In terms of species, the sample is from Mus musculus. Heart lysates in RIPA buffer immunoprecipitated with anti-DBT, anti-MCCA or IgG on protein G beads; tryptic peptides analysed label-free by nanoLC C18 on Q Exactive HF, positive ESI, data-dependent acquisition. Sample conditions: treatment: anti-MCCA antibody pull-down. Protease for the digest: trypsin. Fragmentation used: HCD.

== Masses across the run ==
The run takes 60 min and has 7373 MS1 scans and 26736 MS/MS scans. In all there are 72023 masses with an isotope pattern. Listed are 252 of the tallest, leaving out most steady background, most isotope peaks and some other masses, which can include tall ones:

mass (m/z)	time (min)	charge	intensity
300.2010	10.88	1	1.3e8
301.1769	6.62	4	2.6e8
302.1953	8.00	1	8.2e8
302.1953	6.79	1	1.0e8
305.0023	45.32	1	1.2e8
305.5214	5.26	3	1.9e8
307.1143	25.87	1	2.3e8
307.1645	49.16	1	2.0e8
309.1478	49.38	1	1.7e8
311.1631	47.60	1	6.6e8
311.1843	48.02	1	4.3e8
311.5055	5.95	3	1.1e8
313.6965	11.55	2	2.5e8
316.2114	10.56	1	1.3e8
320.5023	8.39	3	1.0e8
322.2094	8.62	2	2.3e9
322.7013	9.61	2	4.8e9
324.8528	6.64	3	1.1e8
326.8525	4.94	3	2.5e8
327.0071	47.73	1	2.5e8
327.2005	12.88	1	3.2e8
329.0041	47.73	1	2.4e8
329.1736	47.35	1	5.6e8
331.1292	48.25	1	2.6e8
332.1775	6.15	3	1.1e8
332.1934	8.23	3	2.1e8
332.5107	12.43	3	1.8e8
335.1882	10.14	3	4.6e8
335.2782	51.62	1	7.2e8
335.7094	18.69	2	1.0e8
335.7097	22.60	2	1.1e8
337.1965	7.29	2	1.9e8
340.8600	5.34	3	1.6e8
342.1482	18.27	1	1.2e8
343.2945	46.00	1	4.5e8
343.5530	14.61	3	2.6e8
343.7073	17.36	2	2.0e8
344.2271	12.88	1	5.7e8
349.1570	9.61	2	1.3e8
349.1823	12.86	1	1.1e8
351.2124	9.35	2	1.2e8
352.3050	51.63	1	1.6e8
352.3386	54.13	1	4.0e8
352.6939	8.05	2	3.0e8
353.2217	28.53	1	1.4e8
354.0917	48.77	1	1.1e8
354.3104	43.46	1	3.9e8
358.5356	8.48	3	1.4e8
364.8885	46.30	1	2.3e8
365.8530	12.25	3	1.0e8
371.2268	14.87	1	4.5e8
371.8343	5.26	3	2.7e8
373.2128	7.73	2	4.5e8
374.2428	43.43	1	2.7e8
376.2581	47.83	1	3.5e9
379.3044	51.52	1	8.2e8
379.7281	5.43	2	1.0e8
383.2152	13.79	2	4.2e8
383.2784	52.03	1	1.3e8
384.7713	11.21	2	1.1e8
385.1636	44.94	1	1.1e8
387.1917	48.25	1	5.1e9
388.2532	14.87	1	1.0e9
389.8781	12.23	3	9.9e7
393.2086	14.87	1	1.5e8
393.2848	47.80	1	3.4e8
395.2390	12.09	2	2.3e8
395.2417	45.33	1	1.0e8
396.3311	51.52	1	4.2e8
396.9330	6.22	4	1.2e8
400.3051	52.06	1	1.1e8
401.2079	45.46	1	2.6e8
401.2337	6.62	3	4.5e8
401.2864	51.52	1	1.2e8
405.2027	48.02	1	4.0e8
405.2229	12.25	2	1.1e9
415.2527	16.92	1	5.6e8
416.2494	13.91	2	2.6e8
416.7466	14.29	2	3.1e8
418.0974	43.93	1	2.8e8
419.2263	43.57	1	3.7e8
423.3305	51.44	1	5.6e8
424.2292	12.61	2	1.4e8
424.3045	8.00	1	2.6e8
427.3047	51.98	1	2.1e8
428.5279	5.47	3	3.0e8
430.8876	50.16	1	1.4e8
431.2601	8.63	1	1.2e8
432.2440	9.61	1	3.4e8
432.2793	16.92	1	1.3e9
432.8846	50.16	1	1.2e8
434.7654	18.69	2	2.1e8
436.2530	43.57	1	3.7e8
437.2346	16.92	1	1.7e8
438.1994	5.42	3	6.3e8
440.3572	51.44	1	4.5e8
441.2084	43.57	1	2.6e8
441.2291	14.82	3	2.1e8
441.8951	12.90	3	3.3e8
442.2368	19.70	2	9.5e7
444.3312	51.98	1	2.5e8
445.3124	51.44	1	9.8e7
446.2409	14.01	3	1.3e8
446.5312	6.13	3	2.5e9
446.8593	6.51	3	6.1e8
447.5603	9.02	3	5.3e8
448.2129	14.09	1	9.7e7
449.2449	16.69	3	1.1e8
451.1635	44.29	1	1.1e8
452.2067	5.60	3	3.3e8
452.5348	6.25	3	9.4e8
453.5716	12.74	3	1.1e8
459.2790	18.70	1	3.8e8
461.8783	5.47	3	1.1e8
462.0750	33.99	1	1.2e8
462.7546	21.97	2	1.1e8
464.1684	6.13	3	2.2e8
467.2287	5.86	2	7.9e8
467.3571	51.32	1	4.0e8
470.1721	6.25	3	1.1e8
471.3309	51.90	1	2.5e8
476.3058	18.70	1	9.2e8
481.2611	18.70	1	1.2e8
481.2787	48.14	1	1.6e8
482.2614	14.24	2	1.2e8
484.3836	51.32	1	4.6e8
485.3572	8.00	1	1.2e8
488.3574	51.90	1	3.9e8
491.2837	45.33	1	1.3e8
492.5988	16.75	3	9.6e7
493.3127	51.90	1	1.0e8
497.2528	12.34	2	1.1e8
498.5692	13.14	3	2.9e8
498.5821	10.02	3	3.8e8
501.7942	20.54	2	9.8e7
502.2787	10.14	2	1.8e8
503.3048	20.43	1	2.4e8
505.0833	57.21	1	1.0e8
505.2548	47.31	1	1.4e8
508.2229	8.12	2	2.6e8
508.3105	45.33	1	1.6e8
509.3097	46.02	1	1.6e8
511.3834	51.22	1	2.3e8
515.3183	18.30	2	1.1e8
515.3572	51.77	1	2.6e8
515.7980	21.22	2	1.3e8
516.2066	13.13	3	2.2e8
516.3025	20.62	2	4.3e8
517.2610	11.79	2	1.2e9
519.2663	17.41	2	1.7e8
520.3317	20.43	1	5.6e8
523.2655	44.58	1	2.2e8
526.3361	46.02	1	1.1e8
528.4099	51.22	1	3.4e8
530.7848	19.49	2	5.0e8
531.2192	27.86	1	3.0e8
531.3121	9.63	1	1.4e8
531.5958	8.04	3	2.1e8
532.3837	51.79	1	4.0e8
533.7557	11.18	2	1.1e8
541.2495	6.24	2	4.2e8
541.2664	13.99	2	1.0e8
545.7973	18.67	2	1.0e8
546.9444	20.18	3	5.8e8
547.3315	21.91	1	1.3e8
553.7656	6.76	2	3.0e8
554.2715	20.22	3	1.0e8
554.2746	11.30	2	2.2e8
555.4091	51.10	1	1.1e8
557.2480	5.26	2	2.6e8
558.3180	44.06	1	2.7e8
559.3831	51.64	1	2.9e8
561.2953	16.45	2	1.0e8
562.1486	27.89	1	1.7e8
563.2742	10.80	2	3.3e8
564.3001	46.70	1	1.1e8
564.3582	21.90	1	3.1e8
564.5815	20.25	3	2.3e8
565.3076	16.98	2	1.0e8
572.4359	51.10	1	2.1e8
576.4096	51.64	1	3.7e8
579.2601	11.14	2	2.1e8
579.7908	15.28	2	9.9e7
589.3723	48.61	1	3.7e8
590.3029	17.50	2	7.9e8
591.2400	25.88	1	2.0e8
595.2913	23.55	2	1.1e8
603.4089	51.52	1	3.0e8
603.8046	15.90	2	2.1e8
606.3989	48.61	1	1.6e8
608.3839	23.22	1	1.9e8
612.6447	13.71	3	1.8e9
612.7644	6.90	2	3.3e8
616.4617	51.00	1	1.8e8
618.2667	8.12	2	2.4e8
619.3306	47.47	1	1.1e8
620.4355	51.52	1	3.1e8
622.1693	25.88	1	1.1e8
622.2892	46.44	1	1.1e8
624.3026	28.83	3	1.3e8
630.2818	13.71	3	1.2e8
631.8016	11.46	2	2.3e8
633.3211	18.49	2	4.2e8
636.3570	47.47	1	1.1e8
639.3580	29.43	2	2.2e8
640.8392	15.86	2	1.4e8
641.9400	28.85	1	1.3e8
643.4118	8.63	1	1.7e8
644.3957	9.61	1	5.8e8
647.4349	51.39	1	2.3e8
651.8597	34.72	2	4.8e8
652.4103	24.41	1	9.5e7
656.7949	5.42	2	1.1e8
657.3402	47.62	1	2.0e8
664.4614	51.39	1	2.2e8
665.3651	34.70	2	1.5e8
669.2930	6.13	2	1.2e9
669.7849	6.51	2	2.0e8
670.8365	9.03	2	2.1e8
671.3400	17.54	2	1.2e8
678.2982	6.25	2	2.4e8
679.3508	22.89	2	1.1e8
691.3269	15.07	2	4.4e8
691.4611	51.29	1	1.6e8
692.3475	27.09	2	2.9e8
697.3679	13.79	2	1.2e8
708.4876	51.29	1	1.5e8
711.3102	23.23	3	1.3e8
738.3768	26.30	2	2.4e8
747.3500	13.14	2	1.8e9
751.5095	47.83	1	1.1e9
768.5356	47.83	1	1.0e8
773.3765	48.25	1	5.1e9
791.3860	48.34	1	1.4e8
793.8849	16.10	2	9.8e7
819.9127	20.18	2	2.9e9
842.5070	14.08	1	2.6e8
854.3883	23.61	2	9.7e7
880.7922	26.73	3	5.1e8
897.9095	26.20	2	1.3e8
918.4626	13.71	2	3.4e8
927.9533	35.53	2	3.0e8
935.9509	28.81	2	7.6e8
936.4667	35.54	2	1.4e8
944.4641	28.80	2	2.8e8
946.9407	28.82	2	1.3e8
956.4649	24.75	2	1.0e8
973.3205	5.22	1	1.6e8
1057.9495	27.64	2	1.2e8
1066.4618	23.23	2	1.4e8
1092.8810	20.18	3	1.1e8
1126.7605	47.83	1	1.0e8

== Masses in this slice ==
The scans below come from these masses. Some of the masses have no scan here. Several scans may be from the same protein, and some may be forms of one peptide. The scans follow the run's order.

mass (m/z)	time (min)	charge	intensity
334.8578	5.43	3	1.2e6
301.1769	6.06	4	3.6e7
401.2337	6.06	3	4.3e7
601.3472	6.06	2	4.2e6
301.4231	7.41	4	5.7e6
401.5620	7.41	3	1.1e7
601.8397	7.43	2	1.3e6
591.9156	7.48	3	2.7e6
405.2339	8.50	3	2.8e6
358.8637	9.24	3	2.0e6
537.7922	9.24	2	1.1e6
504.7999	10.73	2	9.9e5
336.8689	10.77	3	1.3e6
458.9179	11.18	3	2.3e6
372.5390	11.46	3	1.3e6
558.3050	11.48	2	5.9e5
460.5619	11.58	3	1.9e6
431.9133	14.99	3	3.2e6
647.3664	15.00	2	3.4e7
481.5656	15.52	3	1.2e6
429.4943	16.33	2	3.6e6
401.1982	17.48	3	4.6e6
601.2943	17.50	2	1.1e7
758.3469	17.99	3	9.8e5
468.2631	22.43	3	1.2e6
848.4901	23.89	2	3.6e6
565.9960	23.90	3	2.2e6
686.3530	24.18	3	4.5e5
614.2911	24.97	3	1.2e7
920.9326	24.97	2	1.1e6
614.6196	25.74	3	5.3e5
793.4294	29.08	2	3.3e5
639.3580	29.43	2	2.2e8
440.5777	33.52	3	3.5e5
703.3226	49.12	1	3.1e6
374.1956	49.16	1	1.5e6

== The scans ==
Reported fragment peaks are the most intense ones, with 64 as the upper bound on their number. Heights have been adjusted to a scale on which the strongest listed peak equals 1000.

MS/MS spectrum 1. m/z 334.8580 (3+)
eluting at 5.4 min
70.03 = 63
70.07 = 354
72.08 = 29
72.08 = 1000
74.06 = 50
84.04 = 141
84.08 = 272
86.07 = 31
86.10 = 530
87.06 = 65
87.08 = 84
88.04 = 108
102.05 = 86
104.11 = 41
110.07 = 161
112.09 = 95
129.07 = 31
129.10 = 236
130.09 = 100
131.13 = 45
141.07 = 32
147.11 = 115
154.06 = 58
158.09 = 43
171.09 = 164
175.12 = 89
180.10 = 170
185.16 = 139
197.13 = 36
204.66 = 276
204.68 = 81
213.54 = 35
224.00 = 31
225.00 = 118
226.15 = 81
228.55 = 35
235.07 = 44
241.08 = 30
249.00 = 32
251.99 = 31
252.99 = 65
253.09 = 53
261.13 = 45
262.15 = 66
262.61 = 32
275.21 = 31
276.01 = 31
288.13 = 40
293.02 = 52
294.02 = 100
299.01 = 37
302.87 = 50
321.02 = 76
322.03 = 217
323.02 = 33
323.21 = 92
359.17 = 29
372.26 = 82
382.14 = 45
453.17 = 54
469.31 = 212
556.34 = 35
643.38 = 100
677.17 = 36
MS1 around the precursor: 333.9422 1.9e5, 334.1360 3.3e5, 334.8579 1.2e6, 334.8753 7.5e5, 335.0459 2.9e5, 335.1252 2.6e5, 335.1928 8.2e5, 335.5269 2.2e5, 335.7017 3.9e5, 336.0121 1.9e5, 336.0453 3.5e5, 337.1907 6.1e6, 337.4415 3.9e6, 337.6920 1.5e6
ID: VLM(+15.99)SSPPKK
Estimated probability: 99%
Protein: Nascent polypeptide-associated complex subunit alpha, muscle-specific form (Naca, P70670)
Annotation: 147.11 y1, 74.06 y1(2+), 275.21 y2, 372.26 y3, 469.31 y4, 556.34 y5, 643.38 y6, 129.10 y1-H2O, 130.09 y1-NH3, 185.16 a2, 226.15 PK internal, 235.07 M(+15.99)S internal, 261.13 LM(+15.99) internal, 323.21 PPK internal, 70.07 imm. P, 72.08 imm. V, 84.08 imm. K-NH3, 86.10 imm. L/I

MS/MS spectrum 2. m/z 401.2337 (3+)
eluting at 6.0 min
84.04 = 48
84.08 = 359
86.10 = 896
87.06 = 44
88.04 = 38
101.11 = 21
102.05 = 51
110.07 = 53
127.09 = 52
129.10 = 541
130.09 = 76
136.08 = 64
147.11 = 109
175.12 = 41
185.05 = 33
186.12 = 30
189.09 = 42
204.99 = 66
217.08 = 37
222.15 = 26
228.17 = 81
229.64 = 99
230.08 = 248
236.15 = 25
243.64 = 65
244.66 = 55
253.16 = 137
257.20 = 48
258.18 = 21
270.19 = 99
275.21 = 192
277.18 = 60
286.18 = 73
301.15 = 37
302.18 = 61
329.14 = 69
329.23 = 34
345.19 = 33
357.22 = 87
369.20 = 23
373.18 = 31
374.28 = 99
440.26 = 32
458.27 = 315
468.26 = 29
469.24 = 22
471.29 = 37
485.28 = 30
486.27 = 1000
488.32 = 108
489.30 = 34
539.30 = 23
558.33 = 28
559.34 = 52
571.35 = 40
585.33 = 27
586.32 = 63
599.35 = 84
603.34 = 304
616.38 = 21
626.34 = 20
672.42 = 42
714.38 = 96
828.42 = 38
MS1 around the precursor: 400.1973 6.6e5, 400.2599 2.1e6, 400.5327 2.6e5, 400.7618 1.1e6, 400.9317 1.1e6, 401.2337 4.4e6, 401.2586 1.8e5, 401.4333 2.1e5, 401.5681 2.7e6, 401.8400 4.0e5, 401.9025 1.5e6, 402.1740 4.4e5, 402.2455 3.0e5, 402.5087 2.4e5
ID: LRSEIDNVKK
Estimated probability: 99%
Protein: Keratin, type II cytoskeletal 1 (KRT1, P04264, Homo sapiens) (or a close relative), a common contaminant
Annotation: 147.11 y1, 275.21 y2, 374.28 y3, 488.32 y4, 244.66 y4(2+), 603.34 y5, 302.18 y5(2+), 270.19 b2, 357.22 b3, 486.27 b4, 243.64 b4(2+), 599.35 b5, 714.38 b6, 828.42 b7, 129.10 y1-H2O, 130.09 y1-NH3, 257.20 y2-H2O, 258.18 y2-NH3, 471.29 y4-NH3, 236.15 y4-NH3(2+), 585.33 y5-H2O, 586.32 y5-NH3, 253.16 b2-NH3, 127.09 b2-NH3(2+), 468.26 b4-H2O, 469.24 b4-NH3, 329.23 a3, 458.27 a4, 571.35 a5, 189.09 SE-CO internal, 217.08 SE internal, 228.17 VK internal, 230.08 DN internal, 329.14 DNV internal, 373.18 RSE internal, 84.04 imm. E-H2O, 84.08 imm. K-NH3, 86.10 imm. L/I, 87.06 imm. N, 88.04 imm. D, 101.11 imm. K, 102.05 imm. E

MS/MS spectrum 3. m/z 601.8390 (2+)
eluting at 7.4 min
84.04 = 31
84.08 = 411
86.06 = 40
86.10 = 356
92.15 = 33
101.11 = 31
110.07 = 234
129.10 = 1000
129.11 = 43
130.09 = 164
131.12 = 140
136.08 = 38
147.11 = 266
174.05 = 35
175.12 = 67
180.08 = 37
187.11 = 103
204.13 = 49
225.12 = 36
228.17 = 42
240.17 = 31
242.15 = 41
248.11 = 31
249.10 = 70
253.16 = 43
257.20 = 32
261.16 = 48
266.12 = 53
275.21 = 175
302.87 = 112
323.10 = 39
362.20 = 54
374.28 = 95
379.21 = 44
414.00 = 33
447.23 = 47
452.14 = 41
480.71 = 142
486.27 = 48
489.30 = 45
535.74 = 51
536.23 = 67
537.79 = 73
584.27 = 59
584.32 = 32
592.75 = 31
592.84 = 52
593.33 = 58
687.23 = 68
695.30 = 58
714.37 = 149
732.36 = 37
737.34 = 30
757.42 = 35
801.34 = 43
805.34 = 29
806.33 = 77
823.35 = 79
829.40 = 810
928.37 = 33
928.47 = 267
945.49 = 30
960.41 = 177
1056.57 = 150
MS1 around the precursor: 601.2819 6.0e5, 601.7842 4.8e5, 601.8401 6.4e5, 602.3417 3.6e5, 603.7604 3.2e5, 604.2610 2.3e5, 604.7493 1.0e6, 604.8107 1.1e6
Compared with scan 2, this peptide measures about 0.98 Da heavier. The peaks in common include that scan's b4, b6, y1, y2 and y3. Shifted by that mass: that scan's b7 to 829.40, y4 to 489.30.
ID: LRSEIDN(+0.98)VKK
Estimated probability: 99%
Protein: Keratin, type II cytoskeletal 1 (KRT1, P04264, Homo sapiens) (or a close relative), a common contaminant
Annotation: 147.11 y1, 275.21 y2, 374.28 y3, 489.30 y4, 486.27 b4, 714.37 b6, 829.40 b7, 928.47 b8, 1056.57 b9, 129.10 y1-H2O, 130.09 y1-NH3, 257.20 y2-H2O, 253.16 b2-NH3, 592.84 precursor-H2O(2+), 593.33 precursor-NH3(2+), 84.04 imm. E-H2O, 84.08 imm. K-NH3, 86.10 imm. L/I, 101.11 imm. K

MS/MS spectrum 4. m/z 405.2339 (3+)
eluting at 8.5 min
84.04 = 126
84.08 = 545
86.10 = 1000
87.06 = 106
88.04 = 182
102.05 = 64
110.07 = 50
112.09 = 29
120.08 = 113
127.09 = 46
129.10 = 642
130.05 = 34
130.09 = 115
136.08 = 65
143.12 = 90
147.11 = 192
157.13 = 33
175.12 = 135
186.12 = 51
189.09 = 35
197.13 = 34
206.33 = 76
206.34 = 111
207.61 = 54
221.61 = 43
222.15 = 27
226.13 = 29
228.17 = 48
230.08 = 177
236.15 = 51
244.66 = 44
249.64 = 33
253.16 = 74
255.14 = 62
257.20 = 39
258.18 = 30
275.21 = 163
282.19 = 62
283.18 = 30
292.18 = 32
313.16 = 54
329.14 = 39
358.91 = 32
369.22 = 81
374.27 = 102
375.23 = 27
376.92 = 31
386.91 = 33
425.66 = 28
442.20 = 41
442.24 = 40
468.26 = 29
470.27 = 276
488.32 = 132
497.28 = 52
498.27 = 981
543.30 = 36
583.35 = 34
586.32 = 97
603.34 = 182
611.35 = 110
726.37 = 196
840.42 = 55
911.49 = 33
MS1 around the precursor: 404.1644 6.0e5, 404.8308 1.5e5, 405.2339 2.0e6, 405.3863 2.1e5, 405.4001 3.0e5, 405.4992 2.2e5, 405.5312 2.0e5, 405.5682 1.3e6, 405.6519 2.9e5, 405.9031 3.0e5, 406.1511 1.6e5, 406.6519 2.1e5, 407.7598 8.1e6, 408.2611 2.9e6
ID: NNRLLDELVK
Estimated probability: 50%
Protein: E3 ubiquitin-protein ligase RAD18 (Rad18, Q9QXK2), if the peptide is right
Annotation: 147.11 y1, 244.66 y4(2+), 603.34 y5, 611.35 b5, 726.37 b6, 129.10 y1-H2O, 130.09 y1-NH3, 228.17 y2-H2O, 236.15 y4-NH3(2+), 586.32 y5-NH3, 87.06 a1, 84.04 imm. E-H2O, 84.08 imm. K-NH3, 86.10 imm. L/I, 88.04 imm. D, 102.05 imm. E, 112.09 imm. R-NH3

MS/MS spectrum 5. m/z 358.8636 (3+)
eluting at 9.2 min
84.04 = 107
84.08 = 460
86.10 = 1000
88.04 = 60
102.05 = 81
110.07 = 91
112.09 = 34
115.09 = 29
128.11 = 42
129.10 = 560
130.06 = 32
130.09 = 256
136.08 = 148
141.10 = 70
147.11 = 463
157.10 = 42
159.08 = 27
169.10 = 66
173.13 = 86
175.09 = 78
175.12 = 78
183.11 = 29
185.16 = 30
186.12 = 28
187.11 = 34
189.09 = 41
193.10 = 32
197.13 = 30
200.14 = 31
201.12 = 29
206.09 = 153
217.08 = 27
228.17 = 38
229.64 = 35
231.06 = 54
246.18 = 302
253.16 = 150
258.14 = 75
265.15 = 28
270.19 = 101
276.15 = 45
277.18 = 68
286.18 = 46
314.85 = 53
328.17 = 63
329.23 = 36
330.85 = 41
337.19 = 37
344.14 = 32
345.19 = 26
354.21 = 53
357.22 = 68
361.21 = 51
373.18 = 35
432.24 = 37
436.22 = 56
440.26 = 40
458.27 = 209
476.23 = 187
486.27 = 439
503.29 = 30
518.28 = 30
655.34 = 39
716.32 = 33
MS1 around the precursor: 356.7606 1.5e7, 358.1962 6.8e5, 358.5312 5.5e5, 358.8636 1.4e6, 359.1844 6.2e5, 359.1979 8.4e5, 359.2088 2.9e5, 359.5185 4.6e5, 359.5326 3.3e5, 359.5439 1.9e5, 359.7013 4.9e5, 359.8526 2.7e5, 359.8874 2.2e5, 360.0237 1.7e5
Compared with scan 3, this peptide measures about 128.09 Da lighter. Shared peaks include that scan's b4 and y1. Moved by the same mass: scan 3's y3 to 246.18 (y2 here), y4 to 361.21 (y3 here).
ID: LRSEIDN(+0.98)VK
Estimated probability: 99%
Protein: Keratin, type II cytoskeletal 1 (KRT1, P04264, Homo sapiens) (or a close relative), a common contaminant
Annotation: 147.11 y1, 246.18 y2, 361.21 y3, 476.23 y4, 270.19 b2, 357.22 b3, 486.27 b4, 129.10 y1-H2O, 130.09 y1-NH3, 228.17 y2-H2O, 253.16 b2-NH3, 329.23 a3, 458.27 a4, 189.09 SE-CO internal, 217.08 SE internal, 231.06 DN(+0.98) internal, 344.14 IDN(+0.98) internal, 373.18 RSE internal, 84.04 imm. E-H2O, 84.08 imm. K-NH3, 86.10 imm. L/I, 88.04 imm. D, 102.05 imm. E, 112.09 imm. R-NH3

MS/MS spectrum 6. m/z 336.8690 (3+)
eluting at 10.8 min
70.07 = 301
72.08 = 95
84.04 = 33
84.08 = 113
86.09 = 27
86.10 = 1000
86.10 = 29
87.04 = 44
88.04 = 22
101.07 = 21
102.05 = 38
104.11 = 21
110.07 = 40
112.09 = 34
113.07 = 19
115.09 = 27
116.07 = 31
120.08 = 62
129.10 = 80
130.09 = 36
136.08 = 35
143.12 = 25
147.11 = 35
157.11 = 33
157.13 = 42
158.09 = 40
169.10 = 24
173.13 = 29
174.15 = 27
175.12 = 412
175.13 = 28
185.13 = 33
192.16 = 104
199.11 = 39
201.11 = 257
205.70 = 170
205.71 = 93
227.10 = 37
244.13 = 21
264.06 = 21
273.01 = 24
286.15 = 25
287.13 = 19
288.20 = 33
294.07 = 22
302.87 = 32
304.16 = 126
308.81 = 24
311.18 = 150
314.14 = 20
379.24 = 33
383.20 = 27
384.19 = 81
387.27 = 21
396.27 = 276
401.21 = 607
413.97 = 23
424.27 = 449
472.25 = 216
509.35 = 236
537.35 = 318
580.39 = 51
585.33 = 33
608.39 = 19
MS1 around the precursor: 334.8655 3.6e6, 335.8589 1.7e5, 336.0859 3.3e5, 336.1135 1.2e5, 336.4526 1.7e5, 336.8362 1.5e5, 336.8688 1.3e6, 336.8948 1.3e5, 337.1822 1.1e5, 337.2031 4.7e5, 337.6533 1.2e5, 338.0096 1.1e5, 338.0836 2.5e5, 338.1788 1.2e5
ID: RPGLLAPER
Estimated probability: 99%
Protein: non-specific serine/threonine protein kinase (Obscn, E9QQ96)
Annotation: 175.12 y1, 304.16 y2, 401.21 y3, 201.11 y3(2+), 472.25 y4, 585.33 y5, 311.18 b3, 424.27 b4, 537.35 b5, 608.39 b6, 157.11 y1-H2O, 158.09 y1-NH3, 286.15 y2-H2O, 287.13 y2-NH3, 383.20 y3-H2O, 384.19 y3-NH3, 396.27 a4, 509.35 a5, 580.39 a6, 157.13 LA-CO internal, 169.10 AP internal, 185.13 LA internal, 199.11 PE-CO internal, 227.10 PE internal, 70.07 imm. P, 84.04 imm. E-H2O, 86.10 imm. L/I, 102.05 imm. E, 112.09 imm. R-NH3

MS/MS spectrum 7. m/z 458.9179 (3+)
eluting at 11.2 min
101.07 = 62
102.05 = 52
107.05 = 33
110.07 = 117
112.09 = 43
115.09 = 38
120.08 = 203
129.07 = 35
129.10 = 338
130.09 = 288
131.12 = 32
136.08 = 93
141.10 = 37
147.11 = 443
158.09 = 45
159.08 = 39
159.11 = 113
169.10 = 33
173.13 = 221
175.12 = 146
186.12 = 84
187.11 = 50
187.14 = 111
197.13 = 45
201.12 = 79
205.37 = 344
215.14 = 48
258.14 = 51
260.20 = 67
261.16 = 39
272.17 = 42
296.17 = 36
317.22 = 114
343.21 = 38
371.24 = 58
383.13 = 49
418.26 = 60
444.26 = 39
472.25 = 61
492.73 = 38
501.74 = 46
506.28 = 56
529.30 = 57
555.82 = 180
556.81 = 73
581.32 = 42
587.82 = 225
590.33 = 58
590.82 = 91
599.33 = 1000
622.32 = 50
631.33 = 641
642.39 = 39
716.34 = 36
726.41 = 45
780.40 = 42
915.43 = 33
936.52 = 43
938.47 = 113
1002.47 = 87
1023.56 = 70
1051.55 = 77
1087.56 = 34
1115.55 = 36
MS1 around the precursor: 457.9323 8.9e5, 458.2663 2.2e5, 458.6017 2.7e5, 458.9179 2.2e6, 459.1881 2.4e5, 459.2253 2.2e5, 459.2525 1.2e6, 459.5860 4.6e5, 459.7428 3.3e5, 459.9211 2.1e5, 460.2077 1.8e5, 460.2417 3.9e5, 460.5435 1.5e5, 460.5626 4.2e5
ID: ISVREPM(+15.99)QTGIK
Estimated probability: 99%
Protein: ATP synthase F(1) complex subunit alpha, mitochondrial (Atp5f1a, Q03265)
Annotation: 147.11 y1, 260.20 y2, 317.22 y3, 159.11 y3(2+), 418.26 y4, 587.82 y10(2+), 631.33 y11(2+), 201.12 b2, 1115.55 b10, 129.10 y1-H2O, 130.09 y1-NH3, 726.41 y7-CH4SO, 555.82 y10-CH4SO(2+), 599.33 y11-CH4SO(2+), 622.32 y11-H2O(2+), 1051.55 b10-CH4SO, 173.13 a2, 1087.56 a10, 343.21 SVR internal, 472.25 SVRE internal, 101.07 imm. Q, 102.05 imm. E, 112.09 imm. R-NH3

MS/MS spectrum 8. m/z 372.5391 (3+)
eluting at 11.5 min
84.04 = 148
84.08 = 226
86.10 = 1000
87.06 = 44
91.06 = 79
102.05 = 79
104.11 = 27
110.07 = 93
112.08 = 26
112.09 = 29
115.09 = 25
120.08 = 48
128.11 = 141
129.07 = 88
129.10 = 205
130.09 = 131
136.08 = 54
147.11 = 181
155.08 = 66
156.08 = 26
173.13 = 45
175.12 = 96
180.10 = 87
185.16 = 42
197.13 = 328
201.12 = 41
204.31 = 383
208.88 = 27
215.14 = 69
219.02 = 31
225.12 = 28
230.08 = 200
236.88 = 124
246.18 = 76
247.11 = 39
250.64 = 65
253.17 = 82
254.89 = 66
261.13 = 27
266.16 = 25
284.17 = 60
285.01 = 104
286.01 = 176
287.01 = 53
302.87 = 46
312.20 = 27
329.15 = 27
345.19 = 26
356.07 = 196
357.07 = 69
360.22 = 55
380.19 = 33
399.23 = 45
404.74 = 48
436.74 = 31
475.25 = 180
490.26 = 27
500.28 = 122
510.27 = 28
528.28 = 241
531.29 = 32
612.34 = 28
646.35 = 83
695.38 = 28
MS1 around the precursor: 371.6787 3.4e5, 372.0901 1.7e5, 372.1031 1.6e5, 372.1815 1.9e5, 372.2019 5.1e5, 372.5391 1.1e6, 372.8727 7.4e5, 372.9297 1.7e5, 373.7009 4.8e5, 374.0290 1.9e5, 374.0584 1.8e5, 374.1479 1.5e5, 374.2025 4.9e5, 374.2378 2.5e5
ID: (+42.01)-LRSEIDNVK
Estimated probability: 85%
Protein: Keratin, type II cytoskeletal 1 (KRT1, P04264, Homo sapiens) (or a close relative), a common contaminant
Annotation: 147.11 y1, 246.18 y2, 360.22 y3, 475.25 y4, 312.20 b2, 399.23 b3, 528.28 b4, 129.10 y1-H2O, 130.09 y1-NH3, 510.27 b4-H2O, 128.11 a1, 500.28 a4, 329.15 DNV internal, 84.04 imm. E-H2O, 84.08 imm. K-NH3, 86.10 imm. L/I, 87.06 imm. N, 102.05 imm. E, 112.09 imm. R-NH3

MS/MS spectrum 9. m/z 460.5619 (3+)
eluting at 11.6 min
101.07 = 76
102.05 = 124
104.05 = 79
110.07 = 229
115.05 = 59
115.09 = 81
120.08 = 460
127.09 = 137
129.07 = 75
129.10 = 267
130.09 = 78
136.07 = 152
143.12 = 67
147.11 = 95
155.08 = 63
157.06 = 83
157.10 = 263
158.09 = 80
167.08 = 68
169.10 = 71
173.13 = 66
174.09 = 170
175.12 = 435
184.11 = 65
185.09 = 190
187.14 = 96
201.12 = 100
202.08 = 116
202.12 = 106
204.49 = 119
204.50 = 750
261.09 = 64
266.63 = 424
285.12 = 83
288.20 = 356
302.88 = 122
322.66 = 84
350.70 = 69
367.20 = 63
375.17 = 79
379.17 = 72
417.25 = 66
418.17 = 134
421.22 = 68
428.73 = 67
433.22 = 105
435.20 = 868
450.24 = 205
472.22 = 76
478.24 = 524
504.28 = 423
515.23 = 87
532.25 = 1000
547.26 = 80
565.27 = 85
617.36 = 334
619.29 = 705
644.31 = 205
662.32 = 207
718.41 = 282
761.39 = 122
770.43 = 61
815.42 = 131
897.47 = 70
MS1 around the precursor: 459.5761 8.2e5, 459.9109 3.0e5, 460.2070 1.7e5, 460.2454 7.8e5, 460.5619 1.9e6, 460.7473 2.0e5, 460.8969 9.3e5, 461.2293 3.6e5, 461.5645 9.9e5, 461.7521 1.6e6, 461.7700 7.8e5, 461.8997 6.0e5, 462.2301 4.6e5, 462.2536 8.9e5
ID: GPSHVPSVSPPM(+31.99)R
Estimated probability: 85%
Protein: Basement membrane-specific heparan sulfate proteoglycan core protein (Hspg2, E9PZ16)
Annotation: 175.12 y1, 435.20 y3, 532.25 y4, 266.63 y4(2+), 619.29 y5, 155.08 b2, 379.17 b4, 478.24 b5, 662.32 b7, 761.39 b8, 158.09 y1-NH3, 418.17 y3-NH3, 515.23 y4-NH3, 644.31 b7-H2O, 322.66 b7-H2O(2+), 127.09 a2, 450.24 a5, 157.10 PS-CO internal, 167.08 PS-H2O internal, 185.09 PS internal, 261.09 PM(+31.99) internal, 421.22 PSHV internal, 104.05 imm. M, 110.07 imm. H

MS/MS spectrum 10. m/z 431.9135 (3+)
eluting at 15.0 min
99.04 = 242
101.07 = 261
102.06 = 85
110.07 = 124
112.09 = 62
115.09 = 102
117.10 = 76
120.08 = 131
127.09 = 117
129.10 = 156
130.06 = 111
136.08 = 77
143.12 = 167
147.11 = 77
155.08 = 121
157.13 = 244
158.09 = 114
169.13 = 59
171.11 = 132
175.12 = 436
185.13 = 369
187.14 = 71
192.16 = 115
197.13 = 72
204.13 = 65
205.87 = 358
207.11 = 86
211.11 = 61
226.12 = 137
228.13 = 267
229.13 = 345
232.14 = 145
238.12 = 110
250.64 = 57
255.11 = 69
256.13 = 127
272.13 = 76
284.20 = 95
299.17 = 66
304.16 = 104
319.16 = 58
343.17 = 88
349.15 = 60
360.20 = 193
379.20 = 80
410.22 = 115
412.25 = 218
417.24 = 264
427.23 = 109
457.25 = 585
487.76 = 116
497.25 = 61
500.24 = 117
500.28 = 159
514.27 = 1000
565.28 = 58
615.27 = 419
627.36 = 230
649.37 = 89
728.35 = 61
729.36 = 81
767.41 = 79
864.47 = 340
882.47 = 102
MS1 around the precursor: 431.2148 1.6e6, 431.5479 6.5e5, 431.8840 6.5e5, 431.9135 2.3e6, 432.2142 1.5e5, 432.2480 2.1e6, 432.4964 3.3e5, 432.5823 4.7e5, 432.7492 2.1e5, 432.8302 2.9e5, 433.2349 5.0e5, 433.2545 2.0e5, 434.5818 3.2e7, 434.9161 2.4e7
ID: IAVQPGTLGPQGR
Estimated probability: 99%
Protein: Collagen alpha-2(IV) chain (Col4a2, P08122)
Annotation: 175.12 y1, 232.14 y2, 360.20 y3, 457.25 y4, 229.13 y4(2+), 514.27 y5, 627.36 y6, 882.47 y9, 185.13 b2, 284.20 b3, 412.25 b4, 158.09 y1-NH3, 343.17 y3-NH3, 497.25 y5-NH3, 767.41 y8-H2O, 864.47 y9-H2O, 649.37 b7-H2O, 157.13 a2, 127.09 PG-CO internal, 143.12 AV-CO internal, 155.08 PG internal, 171.11 AV internal, 226.12 QP internal, 228.13 VQ internal, 238.12 PGT-H2O internal, 256.13 PGT internal, 299.17 AVQ internal, 101.07 imm. Q, 112.09 imm. R-NH3

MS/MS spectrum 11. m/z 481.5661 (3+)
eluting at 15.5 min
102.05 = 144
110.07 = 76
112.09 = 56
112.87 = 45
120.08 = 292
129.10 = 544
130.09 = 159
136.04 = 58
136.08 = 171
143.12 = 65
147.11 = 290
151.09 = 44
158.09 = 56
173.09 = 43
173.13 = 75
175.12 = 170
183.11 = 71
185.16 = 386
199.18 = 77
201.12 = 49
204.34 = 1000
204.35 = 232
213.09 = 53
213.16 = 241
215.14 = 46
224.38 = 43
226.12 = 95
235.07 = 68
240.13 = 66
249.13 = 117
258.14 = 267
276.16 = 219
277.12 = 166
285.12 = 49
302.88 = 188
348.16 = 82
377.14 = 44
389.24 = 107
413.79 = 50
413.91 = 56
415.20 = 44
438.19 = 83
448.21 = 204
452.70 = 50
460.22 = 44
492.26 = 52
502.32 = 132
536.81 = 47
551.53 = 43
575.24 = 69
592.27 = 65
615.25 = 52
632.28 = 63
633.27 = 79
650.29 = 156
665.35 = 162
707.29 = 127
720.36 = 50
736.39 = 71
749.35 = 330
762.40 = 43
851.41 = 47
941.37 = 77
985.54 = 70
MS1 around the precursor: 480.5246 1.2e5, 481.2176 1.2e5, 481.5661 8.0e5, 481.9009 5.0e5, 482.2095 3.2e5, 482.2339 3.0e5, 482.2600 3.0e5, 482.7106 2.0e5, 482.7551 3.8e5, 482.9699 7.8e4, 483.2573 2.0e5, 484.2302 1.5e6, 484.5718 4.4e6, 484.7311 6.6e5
ID: KSFNDDAM(+31.99)LIEK
Estimated probability: 90%
Protein: Methylcrotonoyl-CoA carboxylase subunit alpha, mitochondrial (Mccc1, Q99MR8)
Annotation: 147.11 y1, 276.16 y2, 389.24 y3, 502.32 y4, 665.35 y5, 736.39 y6, 851.41 y7, 592.27 b5, 707.29 b6, 941.37 b8, 129.10 y1-H2O, 130.09 y1-NH3, 258.14 y2-H2O, 460.22 b4-NH3, 575.24 b5-NH3, 348.16 AM(+31.99)L internal, 377.14 FND internal, 102.05 imm. E, 120.08 imm. F

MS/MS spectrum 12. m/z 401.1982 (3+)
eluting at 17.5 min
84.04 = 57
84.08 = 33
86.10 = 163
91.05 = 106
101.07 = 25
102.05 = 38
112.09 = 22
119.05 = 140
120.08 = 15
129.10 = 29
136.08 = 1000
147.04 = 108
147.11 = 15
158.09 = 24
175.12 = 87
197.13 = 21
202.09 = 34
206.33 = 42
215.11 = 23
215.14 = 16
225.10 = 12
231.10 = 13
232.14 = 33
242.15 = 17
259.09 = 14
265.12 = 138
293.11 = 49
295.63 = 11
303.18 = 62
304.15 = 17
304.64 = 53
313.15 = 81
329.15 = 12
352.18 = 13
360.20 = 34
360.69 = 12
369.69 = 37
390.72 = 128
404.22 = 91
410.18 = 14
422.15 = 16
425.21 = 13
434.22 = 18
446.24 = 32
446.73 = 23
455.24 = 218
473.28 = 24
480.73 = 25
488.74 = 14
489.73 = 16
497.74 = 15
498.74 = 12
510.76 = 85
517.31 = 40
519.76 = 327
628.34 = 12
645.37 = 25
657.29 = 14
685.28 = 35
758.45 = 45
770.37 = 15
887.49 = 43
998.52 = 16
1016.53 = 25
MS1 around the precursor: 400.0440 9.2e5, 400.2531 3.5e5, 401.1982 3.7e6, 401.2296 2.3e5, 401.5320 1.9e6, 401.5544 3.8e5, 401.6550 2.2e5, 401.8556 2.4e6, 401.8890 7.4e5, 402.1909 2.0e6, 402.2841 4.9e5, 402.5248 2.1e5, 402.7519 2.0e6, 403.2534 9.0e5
ID: YEELQITAGR, carrying a sodium ion in place of a proton (+21.982 Da) at an undetermined site
Estimated probability: 90%
Protein: Keratin, type II cytoskeletal 1 (KRT1, P04264, Homo sapiens) (or a close relative), a common contaminant
Annotation: 175.12 y1, 232.14 y2, 303.18 y3, 404.22 y4, 517.31 y5, 645.37 y6, 758.45 y7, 455.24 y8(2+), 519.76 y9(2+), 293.11 b2, 685.28 b5, 158.09 y1-NH3, 215.11 y2-NH3, 628.34 y6-NH3, 446.24 y8-H2O(2+), 446.73 y8-NH3(2+), 510.76 y9-H2O(2+), 265.12 a2, 657.29 a5, 197.13 IT-H2O internal, 215.14 IT internal, 242.15 LQ internal, 84.04 imm. E-H2O, 86.10 imm. L/I, 101.07 imm. Q, 102.05 imm. E, 112.09 imm. R-NH3, 136.08 imm. Y

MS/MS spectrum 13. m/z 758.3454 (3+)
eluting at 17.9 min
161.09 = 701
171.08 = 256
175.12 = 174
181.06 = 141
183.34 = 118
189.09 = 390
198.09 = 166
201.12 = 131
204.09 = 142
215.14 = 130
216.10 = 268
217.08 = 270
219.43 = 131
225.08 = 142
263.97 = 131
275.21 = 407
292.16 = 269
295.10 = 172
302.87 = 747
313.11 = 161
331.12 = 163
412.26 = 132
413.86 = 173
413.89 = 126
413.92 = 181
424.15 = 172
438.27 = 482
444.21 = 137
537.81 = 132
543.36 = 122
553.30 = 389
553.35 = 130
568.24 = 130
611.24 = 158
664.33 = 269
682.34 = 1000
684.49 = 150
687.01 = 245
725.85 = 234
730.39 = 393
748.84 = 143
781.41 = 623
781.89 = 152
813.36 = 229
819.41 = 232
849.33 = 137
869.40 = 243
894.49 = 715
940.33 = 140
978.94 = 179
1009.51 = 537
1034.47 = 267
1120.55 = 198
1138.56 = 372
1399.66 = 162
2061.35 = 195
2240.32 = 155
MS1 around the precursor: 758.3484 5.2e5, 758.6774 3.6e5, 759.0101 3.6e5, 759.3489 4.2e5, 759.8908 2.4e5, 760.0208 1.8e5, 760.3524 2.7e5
ID: TSQNSELNNM(+15.99)Q(+0.98)DLVEDYKK
Estimated probability: 70%
Close rivals: TSQN(+0.98)SELNNM(+15.99)QDLVEDYKK (prob. 10%); TSQNSELN(+0.98)NM(+15.99)QDLVEDYKK (prob. 10%); TSQNSELNN(+0.98)M(+15.99)QDLVEDYKK (prob. 5%)
The fragments leave the site open.
Protein: Keratin, type II cytoskeletal 2 epidermal (KRT2, P35908, Homo sapiens) (or a close relative), a common contaminant
Annotation for the first candidate: 275.21 y2, 438.27 y3, 553.30 y4, 682.34 y5, 781.41 y6, 894.49 y7, 1009.51 y8, 1138.56 y9, 978.94 y16(2+), 189.09 b2, 664.33 y5-H2O, 1120.55 y9-H2O, 869.40 y14-H2O(2+), 171.08 b2-H2O, 161.09 a2, 198.09 SQ-H2O internal, 216.10 SQ internal, 217.08 SE internal, 292.16 YK internal, 313.11 NSE-H2O internal, 331.12 NSE internal, 444.21 NSEL internal

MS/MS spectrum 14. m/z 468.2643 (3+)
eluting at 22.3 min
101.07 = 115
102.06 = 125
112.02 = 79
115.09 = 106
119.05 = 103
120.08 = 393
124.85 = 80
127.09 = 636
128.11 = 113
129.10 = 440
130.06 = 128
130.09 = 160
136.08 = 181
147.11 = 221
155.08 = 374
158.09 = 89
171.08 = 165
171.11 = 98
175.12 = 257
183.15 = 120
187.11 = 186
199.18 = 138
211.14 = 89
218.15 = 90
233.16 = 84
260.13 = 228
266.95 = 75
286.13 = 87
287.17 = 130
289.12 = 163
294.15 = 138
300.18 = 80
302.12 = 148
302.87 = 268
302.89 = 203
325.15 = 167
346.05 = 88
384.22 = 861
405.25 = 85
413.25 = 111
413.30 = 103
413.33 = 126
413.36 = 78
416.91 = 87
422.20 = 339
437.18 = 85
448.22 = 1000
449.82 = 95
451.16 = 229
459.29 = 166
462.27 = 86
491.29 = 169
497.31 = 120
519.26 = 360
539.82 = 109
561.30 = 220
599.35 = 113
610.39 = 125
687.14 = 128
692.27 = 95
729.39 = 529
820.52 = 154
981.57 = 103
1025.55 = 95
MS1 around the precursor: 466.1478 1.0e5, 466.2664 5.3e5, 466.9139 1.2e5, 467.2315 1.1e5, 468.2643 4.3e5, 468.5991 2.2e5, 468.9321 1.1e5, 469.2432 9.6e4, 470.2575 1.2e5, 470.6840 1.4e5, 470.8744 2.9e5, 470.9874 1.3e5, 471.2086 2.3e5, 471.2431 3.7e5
ID: GPP(+15.99)GPPPLILPGM(+15.99)K
Estimated probability: 50%
Close rivals: GPP(+15.99)GPPPLILP(+15.99)GMK (prob. 15%)
The fragments leave the site open.
Protein: Collagen alpha-2(IV) chain (Col4a2, P08122), if the peptide is right
Annotation for the first candidate: 147.11 y1, 294.15 y2, 448.22 y4, 561.30 y5, 491.29 y9(2+), 539.82 y10(2+), 416.91 y12(3+), 155.08 b2, 325.15 b4, 422.20 b5, 519.26 b6, 729.39 b8, 129.10 y1-H2O, 130.09 y1-NH3, 287.17 y3-CH4SO, 384.22 y4-CH4SO, 497.31 y5-CH4SO, 610.39 y6-CH4SO, 459.29 y9-CH4SO(2+), 127.09 a2, 302.12 PGM(+15.99) internal, 405.25 PPPL internal

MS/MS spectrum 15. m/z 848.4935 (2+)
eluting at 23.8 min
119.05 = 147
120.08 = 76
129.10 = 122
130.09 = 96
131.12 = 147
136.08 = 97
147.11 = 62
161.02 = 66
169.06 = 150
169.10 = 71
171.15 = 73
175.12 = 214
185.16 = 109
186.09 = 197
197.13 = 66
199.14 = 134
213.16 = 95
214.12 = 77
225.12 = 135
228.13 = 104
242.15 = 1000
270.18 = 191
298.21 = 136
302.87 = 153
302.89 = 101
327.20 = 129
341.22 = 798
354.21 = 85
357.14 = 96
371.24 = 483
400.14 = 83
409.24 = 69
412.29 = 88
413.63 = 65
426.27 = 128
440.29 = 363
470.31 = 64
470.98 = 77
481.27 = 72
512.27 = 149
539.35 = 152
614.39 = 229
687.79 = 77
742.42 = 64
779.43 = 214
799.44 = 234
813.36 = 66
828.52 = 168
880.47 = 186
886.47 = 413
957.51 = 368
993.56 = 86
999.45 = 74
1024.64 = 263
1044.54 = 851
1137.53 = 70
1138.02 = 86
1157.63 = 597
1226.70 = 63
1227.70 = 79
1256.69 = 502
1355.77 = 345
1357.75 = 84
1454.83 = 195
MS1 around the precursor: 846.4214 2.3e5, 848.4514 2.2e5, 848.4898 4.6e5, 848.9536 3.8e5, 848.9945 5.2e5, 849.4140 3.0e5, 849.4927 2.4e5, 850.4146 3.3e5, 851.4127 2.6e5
ID: IQVVVLSASGANSVPVR
Estimated probability: 99%
Protein: Basement membrane-specific heparan sulfate proteoglycan core protein (Hspg2, E9PZ16)
Annotation: 175.12 y1, 371.24 y3, 470.31 y4, 742.42 y7, 799.44 y8, 886.47 y9, 957.51 y10, 1044.54 y11, 1157.63 y12, 1256.69 y13, 1355.77 y14, 1454.83 y15, 242.15 b2, 341.22 b3, 440.29 b4, 539.35 b5, 354.21 y3-NH3, 225.12 b2-NH3, 412.29 a4, 171.15 VV-CO internal, 185.16 VL-CO internal, 186.09 AN internal, 197.13 VP internal, 199.14 VV internal, 213.16 VL internal, 228.13 QV internal, 298.21 VVV internal, 327.20 QVV internal, 426.27 QVVV internal

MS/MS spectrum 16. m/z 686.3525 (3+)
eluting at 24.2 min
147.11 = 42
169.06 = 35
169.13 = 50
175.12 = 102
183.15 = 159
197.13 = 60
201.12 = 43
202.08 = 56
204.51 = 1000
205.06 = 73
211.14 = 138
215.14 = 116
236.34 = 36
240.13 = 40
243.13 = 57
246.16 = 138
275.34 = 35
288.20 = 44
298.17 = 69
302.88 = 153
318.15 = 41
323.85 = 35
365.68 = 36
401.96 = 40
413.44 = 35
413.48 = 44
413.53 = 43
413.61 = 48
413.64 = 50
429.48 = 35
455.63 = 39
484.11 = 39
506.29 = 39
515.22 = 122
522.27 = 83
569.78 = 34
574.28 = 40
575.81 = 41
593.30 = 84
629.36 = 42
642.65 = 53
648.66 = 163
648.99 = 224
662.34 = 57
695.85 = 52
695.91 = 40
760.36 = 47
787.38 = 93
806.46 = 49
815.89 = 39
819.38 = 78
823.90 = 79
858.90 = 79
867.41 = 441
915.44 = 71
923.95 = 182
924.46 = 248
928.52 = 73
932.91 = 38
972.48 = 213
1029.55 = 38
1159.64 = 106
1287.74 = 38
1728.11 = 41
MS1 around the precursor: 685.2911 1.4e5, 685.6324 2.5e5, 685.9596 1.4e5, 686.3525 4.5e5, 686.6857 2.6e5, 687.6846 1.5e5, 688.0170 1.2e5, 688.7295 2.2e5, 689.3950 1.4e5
ID: IPLSQEEIPLQGHAFEAR with a sodium ion in place of a proton (+21.982 Da); the site is not settled
Estimated probability: 90%
Protein: Methylcrotonoyl-CoA carboxylase subunit alpha, mitochondrial (Mccc1, Q99MR8)
Annotation: 175.12 y1, 246.16 y2, 522.27 y4, 593.30 y5, 365.68 y6(2+), 787.38 y7, 915.44 y8, 823.90 y14(2+), 867.41 y15(2+), 923.95 y16(2+), 972.48 y17(2+), 648.66 y17(3+), 211.14 b2, 819.38 b7, 858.90 y15-NH3(2+), 183.15 a2, 298.17 PLS internal, 648.99 y17(3+) M+1, 924.46 y16(2+) M+1

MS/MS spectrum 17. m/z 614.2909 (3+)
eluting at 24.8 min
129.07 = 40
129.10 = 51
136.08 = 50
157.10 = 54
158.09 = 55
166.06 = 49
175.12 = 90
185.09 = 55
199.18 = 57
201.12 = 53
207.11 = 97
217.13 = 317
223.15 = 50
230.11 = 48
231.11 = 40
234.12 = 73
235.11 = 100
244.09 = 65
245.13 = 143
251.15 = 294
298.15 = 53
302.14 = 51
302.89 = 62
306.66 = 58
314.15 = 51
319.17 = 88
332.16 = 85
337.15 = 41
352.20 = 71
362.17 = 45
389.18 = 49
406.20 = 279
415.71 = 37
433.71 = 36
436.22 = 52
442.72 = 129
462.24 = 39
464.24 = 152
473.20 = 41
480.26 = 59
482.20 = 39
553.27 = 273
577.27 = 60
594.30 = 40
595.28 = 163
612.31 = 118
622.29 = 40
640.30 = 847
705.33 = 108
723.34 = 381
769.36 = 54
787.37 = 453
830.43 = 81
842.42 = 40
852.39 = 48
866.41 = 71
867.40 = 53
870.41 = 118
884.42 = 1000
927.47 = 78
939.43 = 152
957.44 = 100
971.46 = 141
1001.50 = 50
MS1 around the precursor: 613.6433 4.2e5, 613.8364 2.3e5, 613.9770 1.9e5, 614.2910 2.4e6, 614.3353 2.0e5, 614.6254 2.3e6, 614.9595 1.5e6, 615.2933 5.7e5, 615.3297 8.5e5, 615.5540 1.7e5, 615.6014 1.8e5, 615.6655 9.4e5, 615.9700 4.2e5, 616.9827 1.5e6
ID: LHTQDQFSPFSFSSGR
Estimated probability: 99%
Protein: Methylcrotonoyl-CoA carboxylase subunit alpha, mitochondrial (Mccc1, Q99MR8)
Annotation: 175.12 y1, 319.17 y3, 406.20 y4, 553.27 y5, 640.30 y6, 787.37 y7, 884.42 y8, 442.72 y8(2+), 971.46 y9, 251.15 b2, 352.20 b3, 480.26 b4, 595.28 b5, 298.15 b5(2+), 723.34 b6, 362.17 b6(2+), 870.41 b7, 957.44 b8, 158.09 y1-NH3, 302.14 y3-NH3, 389.18 y4-NH3, 622.29 y6-H2O, 769.36 y7-H2O, 866.41 y8-H2O, 867.40 y8-NH3, 433.71 y8-H2O(2+), 462.24 b4-H2O, 577.27 b5-H2O, 705.33 b6-H2O, 852.39 b7-H2O, 939.43 b8-H2O, 223.15 a2, 842.42 a7, 157.10 SP-CO internal, 185.09 SP internal, 207.11 FS-CO internal, 217.13 PF-CO internal, 230.11 TQ internal, 235.11 FS internal, 244.09 QD internal, 245.13 PF internal, 314.15 FSP-H2O internal, 332.16 FSP internal, 473.20 TQDQ internal, 482.20 HTQD internal

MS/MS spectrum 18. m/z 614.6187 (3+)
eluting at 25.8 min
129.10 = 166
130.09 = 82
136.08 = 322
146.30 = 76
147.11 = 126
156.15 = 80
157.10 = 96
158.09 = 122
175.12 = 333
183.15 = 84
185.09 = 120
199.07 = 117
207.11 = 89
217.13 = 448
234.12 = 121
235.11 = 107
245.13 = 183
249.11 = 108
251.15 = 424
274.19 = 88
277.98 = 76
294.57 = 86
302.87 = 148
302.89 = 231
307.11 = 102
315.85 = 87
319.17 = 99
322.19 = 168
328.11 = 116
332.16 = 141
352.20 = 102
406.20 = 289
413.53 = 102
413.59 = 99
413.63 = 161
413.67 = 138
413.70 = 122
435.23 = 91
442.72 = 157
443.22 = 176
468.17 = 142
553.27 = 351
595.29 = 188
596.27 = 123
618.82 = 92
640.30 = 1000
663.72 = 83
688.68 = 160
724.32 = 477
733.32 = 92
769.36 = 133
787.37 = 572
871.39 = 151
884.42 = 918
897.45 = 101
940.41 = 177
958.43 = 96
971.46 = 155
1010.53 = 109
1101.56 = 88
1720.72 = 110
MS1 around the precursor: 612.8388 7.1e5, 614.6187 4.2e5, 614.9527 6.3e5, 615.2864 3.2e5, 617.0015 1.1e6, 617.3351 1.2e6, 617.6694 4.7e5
Relative to scan 17, the neutral mass is about 0.98 Da heavier. Shared peaks include scan 17's y3, y4, y5, y6, y7, y8, y8(2+) and y9. Shifted by that mass: scan 17's b6 to 724.32, b7 to 871.39, b8 to 958.43.
ID: LHTQDQ(+0.98)FSPFSFSSGR
Estimated probability: 65%
Close rivals: LHTQ(+0.98)DQFSPFSFSSGR (prob. 35%)
The fragments leave the site open.
Protein: Methylcrotonoyl-CoA carboxylase subunit alpha, mitochondrial (Mccc1, Q99MR8)
Annotation for the first candidate: 175.12 y1, 319.17 y3, 406.20 y4, 553.27 y5, 640.30 y6, 787.37 y7, 884.42 y8, 442.72 y8(2+), 971.46 y9, 251.15 b2, 352.20 b3, 595.29 b5, 724.32 b6, 871.39 b7, 958.43 b8, 158.09 y1-NH3, 769.36 y7-H2O, 940.41 b8-H2O, 157.10 SP-CO internal, 185.09 SP internal, 207.11 FS-CO internal, 217.13 PF-CO internal, 235.11 FS internal, 245.13 PF internal, 332.16 FSP internal, 443.22 y8(2+) M+1

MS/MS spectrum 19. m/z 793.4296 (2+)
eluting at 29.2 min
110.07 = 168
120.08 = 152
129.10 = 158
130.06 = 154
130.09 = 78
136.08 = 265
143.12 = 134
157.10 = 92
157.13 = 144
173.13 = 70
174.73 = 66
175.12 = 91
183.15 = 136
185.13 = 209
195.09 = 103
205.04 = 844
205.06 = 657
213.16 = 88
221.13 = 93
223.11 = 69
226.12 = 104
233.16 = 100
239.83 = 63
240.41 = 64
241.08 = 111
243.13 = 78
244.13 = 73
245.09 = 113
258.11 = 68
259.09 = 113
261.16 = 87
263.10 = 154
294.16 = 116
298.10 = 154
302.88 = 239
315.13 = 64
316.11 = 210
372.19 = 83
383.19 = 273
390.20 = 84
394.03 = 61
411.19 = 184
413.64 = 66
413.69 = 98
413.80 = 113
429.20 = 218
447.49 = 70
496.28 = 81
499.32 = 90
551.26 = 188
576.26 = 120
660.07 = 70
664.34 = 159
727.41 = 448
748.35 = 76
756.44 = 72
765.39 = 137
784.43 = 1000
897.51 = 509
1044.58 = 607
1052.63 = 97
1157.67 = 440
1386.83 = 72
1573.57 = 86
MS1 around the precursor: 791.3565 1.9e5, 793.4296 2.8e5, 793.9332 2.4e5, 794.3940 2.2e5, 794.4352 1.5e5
ID: Q(+0.98)EGIIFIGPPSSAIR
Estimated probability: 99%
Protein: Methylcrotonoyl-CoA carboxylase subunit alpha, mitochondrial (Mccc1, Q99MR8)
Annotation: 175.12 y1, 727.41 y7, 784.43 y8, 897.51 y9, 1044.58 y10, 1157.67 y11, 259.09 b2, 316.11 b3, 429.20 b4, 241.08 b2-H2O, 298.10 b3-H2O, 411.19 b4-H2O, 120.08 imm. F

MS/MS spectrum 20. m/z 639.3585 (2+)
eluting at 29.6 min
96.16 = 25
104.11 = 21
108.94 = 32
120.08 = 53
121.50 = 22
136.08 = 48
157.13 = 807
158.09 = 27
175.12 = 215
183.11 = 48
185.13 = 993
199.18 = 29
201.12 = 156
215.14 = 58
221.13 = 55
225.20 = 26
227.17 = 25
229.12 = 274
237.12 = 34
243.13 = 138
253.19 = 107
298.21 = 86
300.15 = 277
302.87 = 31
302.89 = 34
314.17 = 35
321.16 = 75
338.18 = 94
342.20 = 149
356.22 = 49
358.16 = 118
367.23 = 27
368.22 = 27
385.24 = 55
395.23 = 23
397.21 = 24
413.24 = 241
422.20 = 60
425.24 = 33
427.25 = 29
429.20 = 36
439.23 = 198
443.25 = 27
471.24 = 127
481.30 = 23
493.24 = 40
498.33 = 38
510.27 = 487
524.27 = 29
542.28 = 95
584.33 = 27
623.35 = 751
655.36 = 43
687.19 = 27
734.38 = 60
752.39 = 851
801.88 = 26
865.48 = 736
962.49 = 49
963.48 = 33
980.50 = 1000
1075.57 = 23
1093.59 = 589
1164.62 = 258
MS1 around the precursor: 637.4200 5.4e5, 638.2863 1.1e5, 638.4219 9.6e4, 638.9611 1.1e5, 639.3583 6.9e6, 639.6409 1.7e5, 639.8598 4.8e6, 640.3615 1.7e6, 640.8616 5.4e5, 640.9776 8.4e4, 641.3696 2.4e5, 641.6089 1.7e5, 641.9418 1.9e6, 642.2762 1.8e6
ID: LALDIEIATYR
Estimated probability: 50%
Close rivals: LALDLEIATYR (prob. 50%)
Leucine and isoleucine cannot be told apart here.
Protein: Keratin, type II cytoskeletal 1 (KRT1, P04264, Homo sapiens) (or a close relative), a common contaminant
Annotation for the first candidate: 175.12 y1, 338.18 y2, 439.23 y3, 510.27 y4, 623.35 y5, 752.39 y6, 865.48 y7, 980.50 y8, 1093.59 y9, 1164.62 y10, 185.13 b2, 298.21 b3, 413.24 b4, 655.36 b6, 158.09 y1-NH3, 321.16 y2-NH3, 422.20 y3-NH3, 493.24 y4-NH3, 734.38 y6-H2O, 962.49 y8-H2O, 963.48 y8-NH3, 1075.57 y9-H2O, 395.23 b4-H2O, 157.13 a2, 385.24 a4, 201.12 LD-CO internal, 215.14 IE-CO internal, 229.12 LD internal, 243.13 IE internal, 300.15 ALD internal, 314.17 EIA internal, 342.20 LDI internal, 356.22 IEI internal, 358.16 DIE internal, 427.25 IEIA internal, 471.24 LDIE internal, 136.08 imm. Y

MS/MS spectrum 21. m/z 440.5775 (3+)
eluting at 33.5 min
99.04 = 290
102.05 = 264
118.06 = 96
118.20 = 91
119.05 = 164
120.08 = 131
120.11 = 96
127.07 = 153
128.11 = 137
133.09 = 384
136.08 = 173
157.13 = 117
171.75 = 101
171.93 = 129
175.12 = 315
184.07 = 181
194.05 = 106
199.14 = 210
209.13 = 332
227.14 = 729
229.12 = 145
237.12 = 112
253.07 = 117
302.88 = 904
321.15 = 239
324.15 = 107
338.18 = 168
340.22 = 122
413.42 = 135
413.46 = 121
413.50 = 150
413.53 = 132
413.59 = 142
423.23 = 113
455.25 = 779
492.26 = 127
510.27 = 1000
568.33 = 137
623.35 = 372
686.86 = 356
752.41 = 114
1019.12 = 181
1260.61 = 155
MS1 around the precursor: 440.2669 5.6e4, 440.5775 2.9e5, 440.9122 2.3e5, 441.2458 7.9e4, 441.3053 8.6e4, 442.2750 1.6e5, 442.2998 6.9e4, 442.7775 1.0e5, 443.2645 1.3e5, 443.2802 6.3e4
ID: (+42.01)-LALDLEIATYR
Estimated probability: 60%
Close rivals: (+42.01)-LALDIEIATYR (prob. 30%)
Leucine and isoleucine cannot be told apart here.
Protein: Keratin, type II cytoskeletal 1 (KRT1, P04264, Homo sapiens) (or a close relative), a common contaminant
Annotation for the first candidate: 175.12 y1, 338.18 y2, 510.27 y4, 623.35 y5, 227.14 b2, 340.22 b3, 455.25 b4, 568.33 b5, 321.15 y2-NH3, 492.26 y4-H2O, 209.13 b2-H2O, 128.11 a1, 199.14 a2, 229.12 LD internal, 102.05 imm. E, 136.08 imm. Y

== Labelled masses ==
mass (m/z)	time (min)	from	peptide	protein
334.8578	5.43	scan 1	VLM(+15.99)SSPPKK	Naca
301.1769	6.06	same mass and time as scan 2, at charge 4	LRSEIDNVKK	KRT1 of Homo sapiens (or a close relative), a contaminant
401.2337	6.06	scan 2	LRSEIDNVKK	KRT1 of Homo sapiens (or a close relative), a contaminant
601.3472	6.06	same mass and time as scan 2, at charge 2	LRSEIDNVKK	KRT1 of Homo sapiens (or a close relative), a contaminant
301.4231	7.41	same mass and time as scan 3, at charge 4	LRSEIDN(+0.98)VKK	KRT1 of Homo sapiens (or a close relative), a contaminant
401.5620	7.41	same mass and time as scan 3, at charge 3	LRSEIDN(+0.98)VKK	KRT1 of Homo sapiens (or a close relative), a contaminant
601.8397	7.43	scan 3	LRSEIDN(+0.98)VKK	KRT1 of Homo sapiens (or a close relative), a contaminant
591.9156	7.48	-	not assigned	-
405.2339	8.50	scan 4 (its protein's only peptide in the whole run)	NNRLLDELVK (only a guess)	Rad18, if the peptide is right (rests on one peptide)
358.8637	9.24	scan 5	LRSEIDN(+0.98)VK	KRT1 of Homo sapiens (or a close relative), a contaminant
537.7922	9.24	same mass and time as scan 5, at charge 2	LRSEIDN(+0.98)VK	KRT1 of Homo sapiens (or a close relative), a contaminant
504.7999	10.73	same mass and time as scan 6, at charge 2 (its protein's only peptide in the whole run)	RPGLLAPER	Obscn (rests on one peptide)
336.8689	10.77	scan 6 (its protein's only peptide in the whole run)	RPGLLAPER	Obscn (rests on one peptide)
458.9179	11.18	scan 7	ISVREPM(+15.99)QTGIK	Atp5f1a
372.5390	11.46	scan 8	(+42.01)-LRSEIDNVK	KRT1 of Homo sapiens (or a close relative), a contaminant
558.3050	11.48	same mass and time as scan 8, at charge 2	(+42.01)-LRSEIDNVK	KRT1 of Homo sapiens (or a close relative), a contaminant
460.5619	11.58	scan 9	GPSHVPSVSPPM(+31.99)R	Hspg2
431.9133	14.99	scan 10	IAVQPGTLGPQGR	Col4a2
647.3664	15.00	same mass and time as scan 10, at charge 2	IAVQPGTLGPQGR	Col4a2
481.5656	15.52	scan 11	KSFNDDAM(+31.99)LIEK	Mccc1
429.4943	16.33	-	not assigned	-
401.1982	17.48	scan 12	YEELQITAGR, carrying a sodium ion in place of a proton (+21.982 Da) at an undetermined site	KRT1 of Homo sapiens (or a close relative), a contaminant
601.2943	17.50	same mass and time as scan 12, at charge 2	YEELQITAGR and a sodium ion in place of a proton (+21.982 Da), position not fixed by the fragments	KRT1 of Homo sapiens (or a close relative), a contaminant
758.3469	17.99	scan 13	TSQNSELNNM(+15.99)Q(+0.98)DLVEDYKK (site uncertain)	KRT2 of Homo sapiens (or a close relative), a contaminant
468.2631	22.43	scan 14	GPP(+15.99)GPPPLILPGM(+15.99)K (uncertain)	Col4a2, if the peptide is right
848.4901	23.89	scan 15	IQVVVLSASGANSVPVR	Hspg2
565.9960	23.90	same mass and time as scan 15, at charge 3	IQVVVLSASGANSVPVR	Hspg2
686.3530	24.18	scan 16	IPLSQEEIPLQGHAFEAR with a sodium ion in place of a proton (+21.982 Da) (unlocalised)	Mccc1
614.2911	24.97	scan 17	LHTQDQFSPFSFSSGR	Mccc1
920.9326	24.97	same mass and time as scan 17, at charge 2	LHTQDQFSPFSFSSGR	Mccc1
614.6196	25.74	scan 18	LHTQDQ(+0.98)FSPFSFSSGR (site uncertain)	Mccc1
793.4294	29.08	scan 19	Q(+0.98)EGIIFIGPPSSAIR	Mccc1
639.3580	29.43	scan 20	LALDIEIATYR (I or L uncertain)	KRT1 of Homo sapiens (or a close relative), a contaminant
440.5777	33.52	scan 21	(+42.01)-LALDLEIATYR (I or L uncertain)	KRT1 of Homo sapiens (or a close relative), a contaminant
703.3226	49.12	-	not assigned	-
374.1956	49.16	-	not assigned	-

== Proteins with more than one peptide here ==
- Scans 2, 3, 5, 8, 12, 20 and 21: 5 peptides of Keratin, type II cytoskeletal 1 (KRT1, P04264, Homo sapiens), a common contaminant. These scans cover residues 377-386, 408-417 and 473-483 of its 644 residues. 2 of the peptides could also come from a close relative.
- Scans 9 and 15: 2 peptides of Basement membrane-specific heparan sulfate proteoglycan core protein (Hspg2, E9PZ16). These scans cover residues 2037-2053 and 2619-2631 of its 4383 residues.
- Scans 11, 16, 17, 18 and 19: 4 peptides of Methylcrotonoyl-CoA carboxylase subunit alpha, mitochondrial (Mccc1, Q99MR8). These scans cover residues 140-154, 233-244, 364-381 and 524-539 of its 717 residues.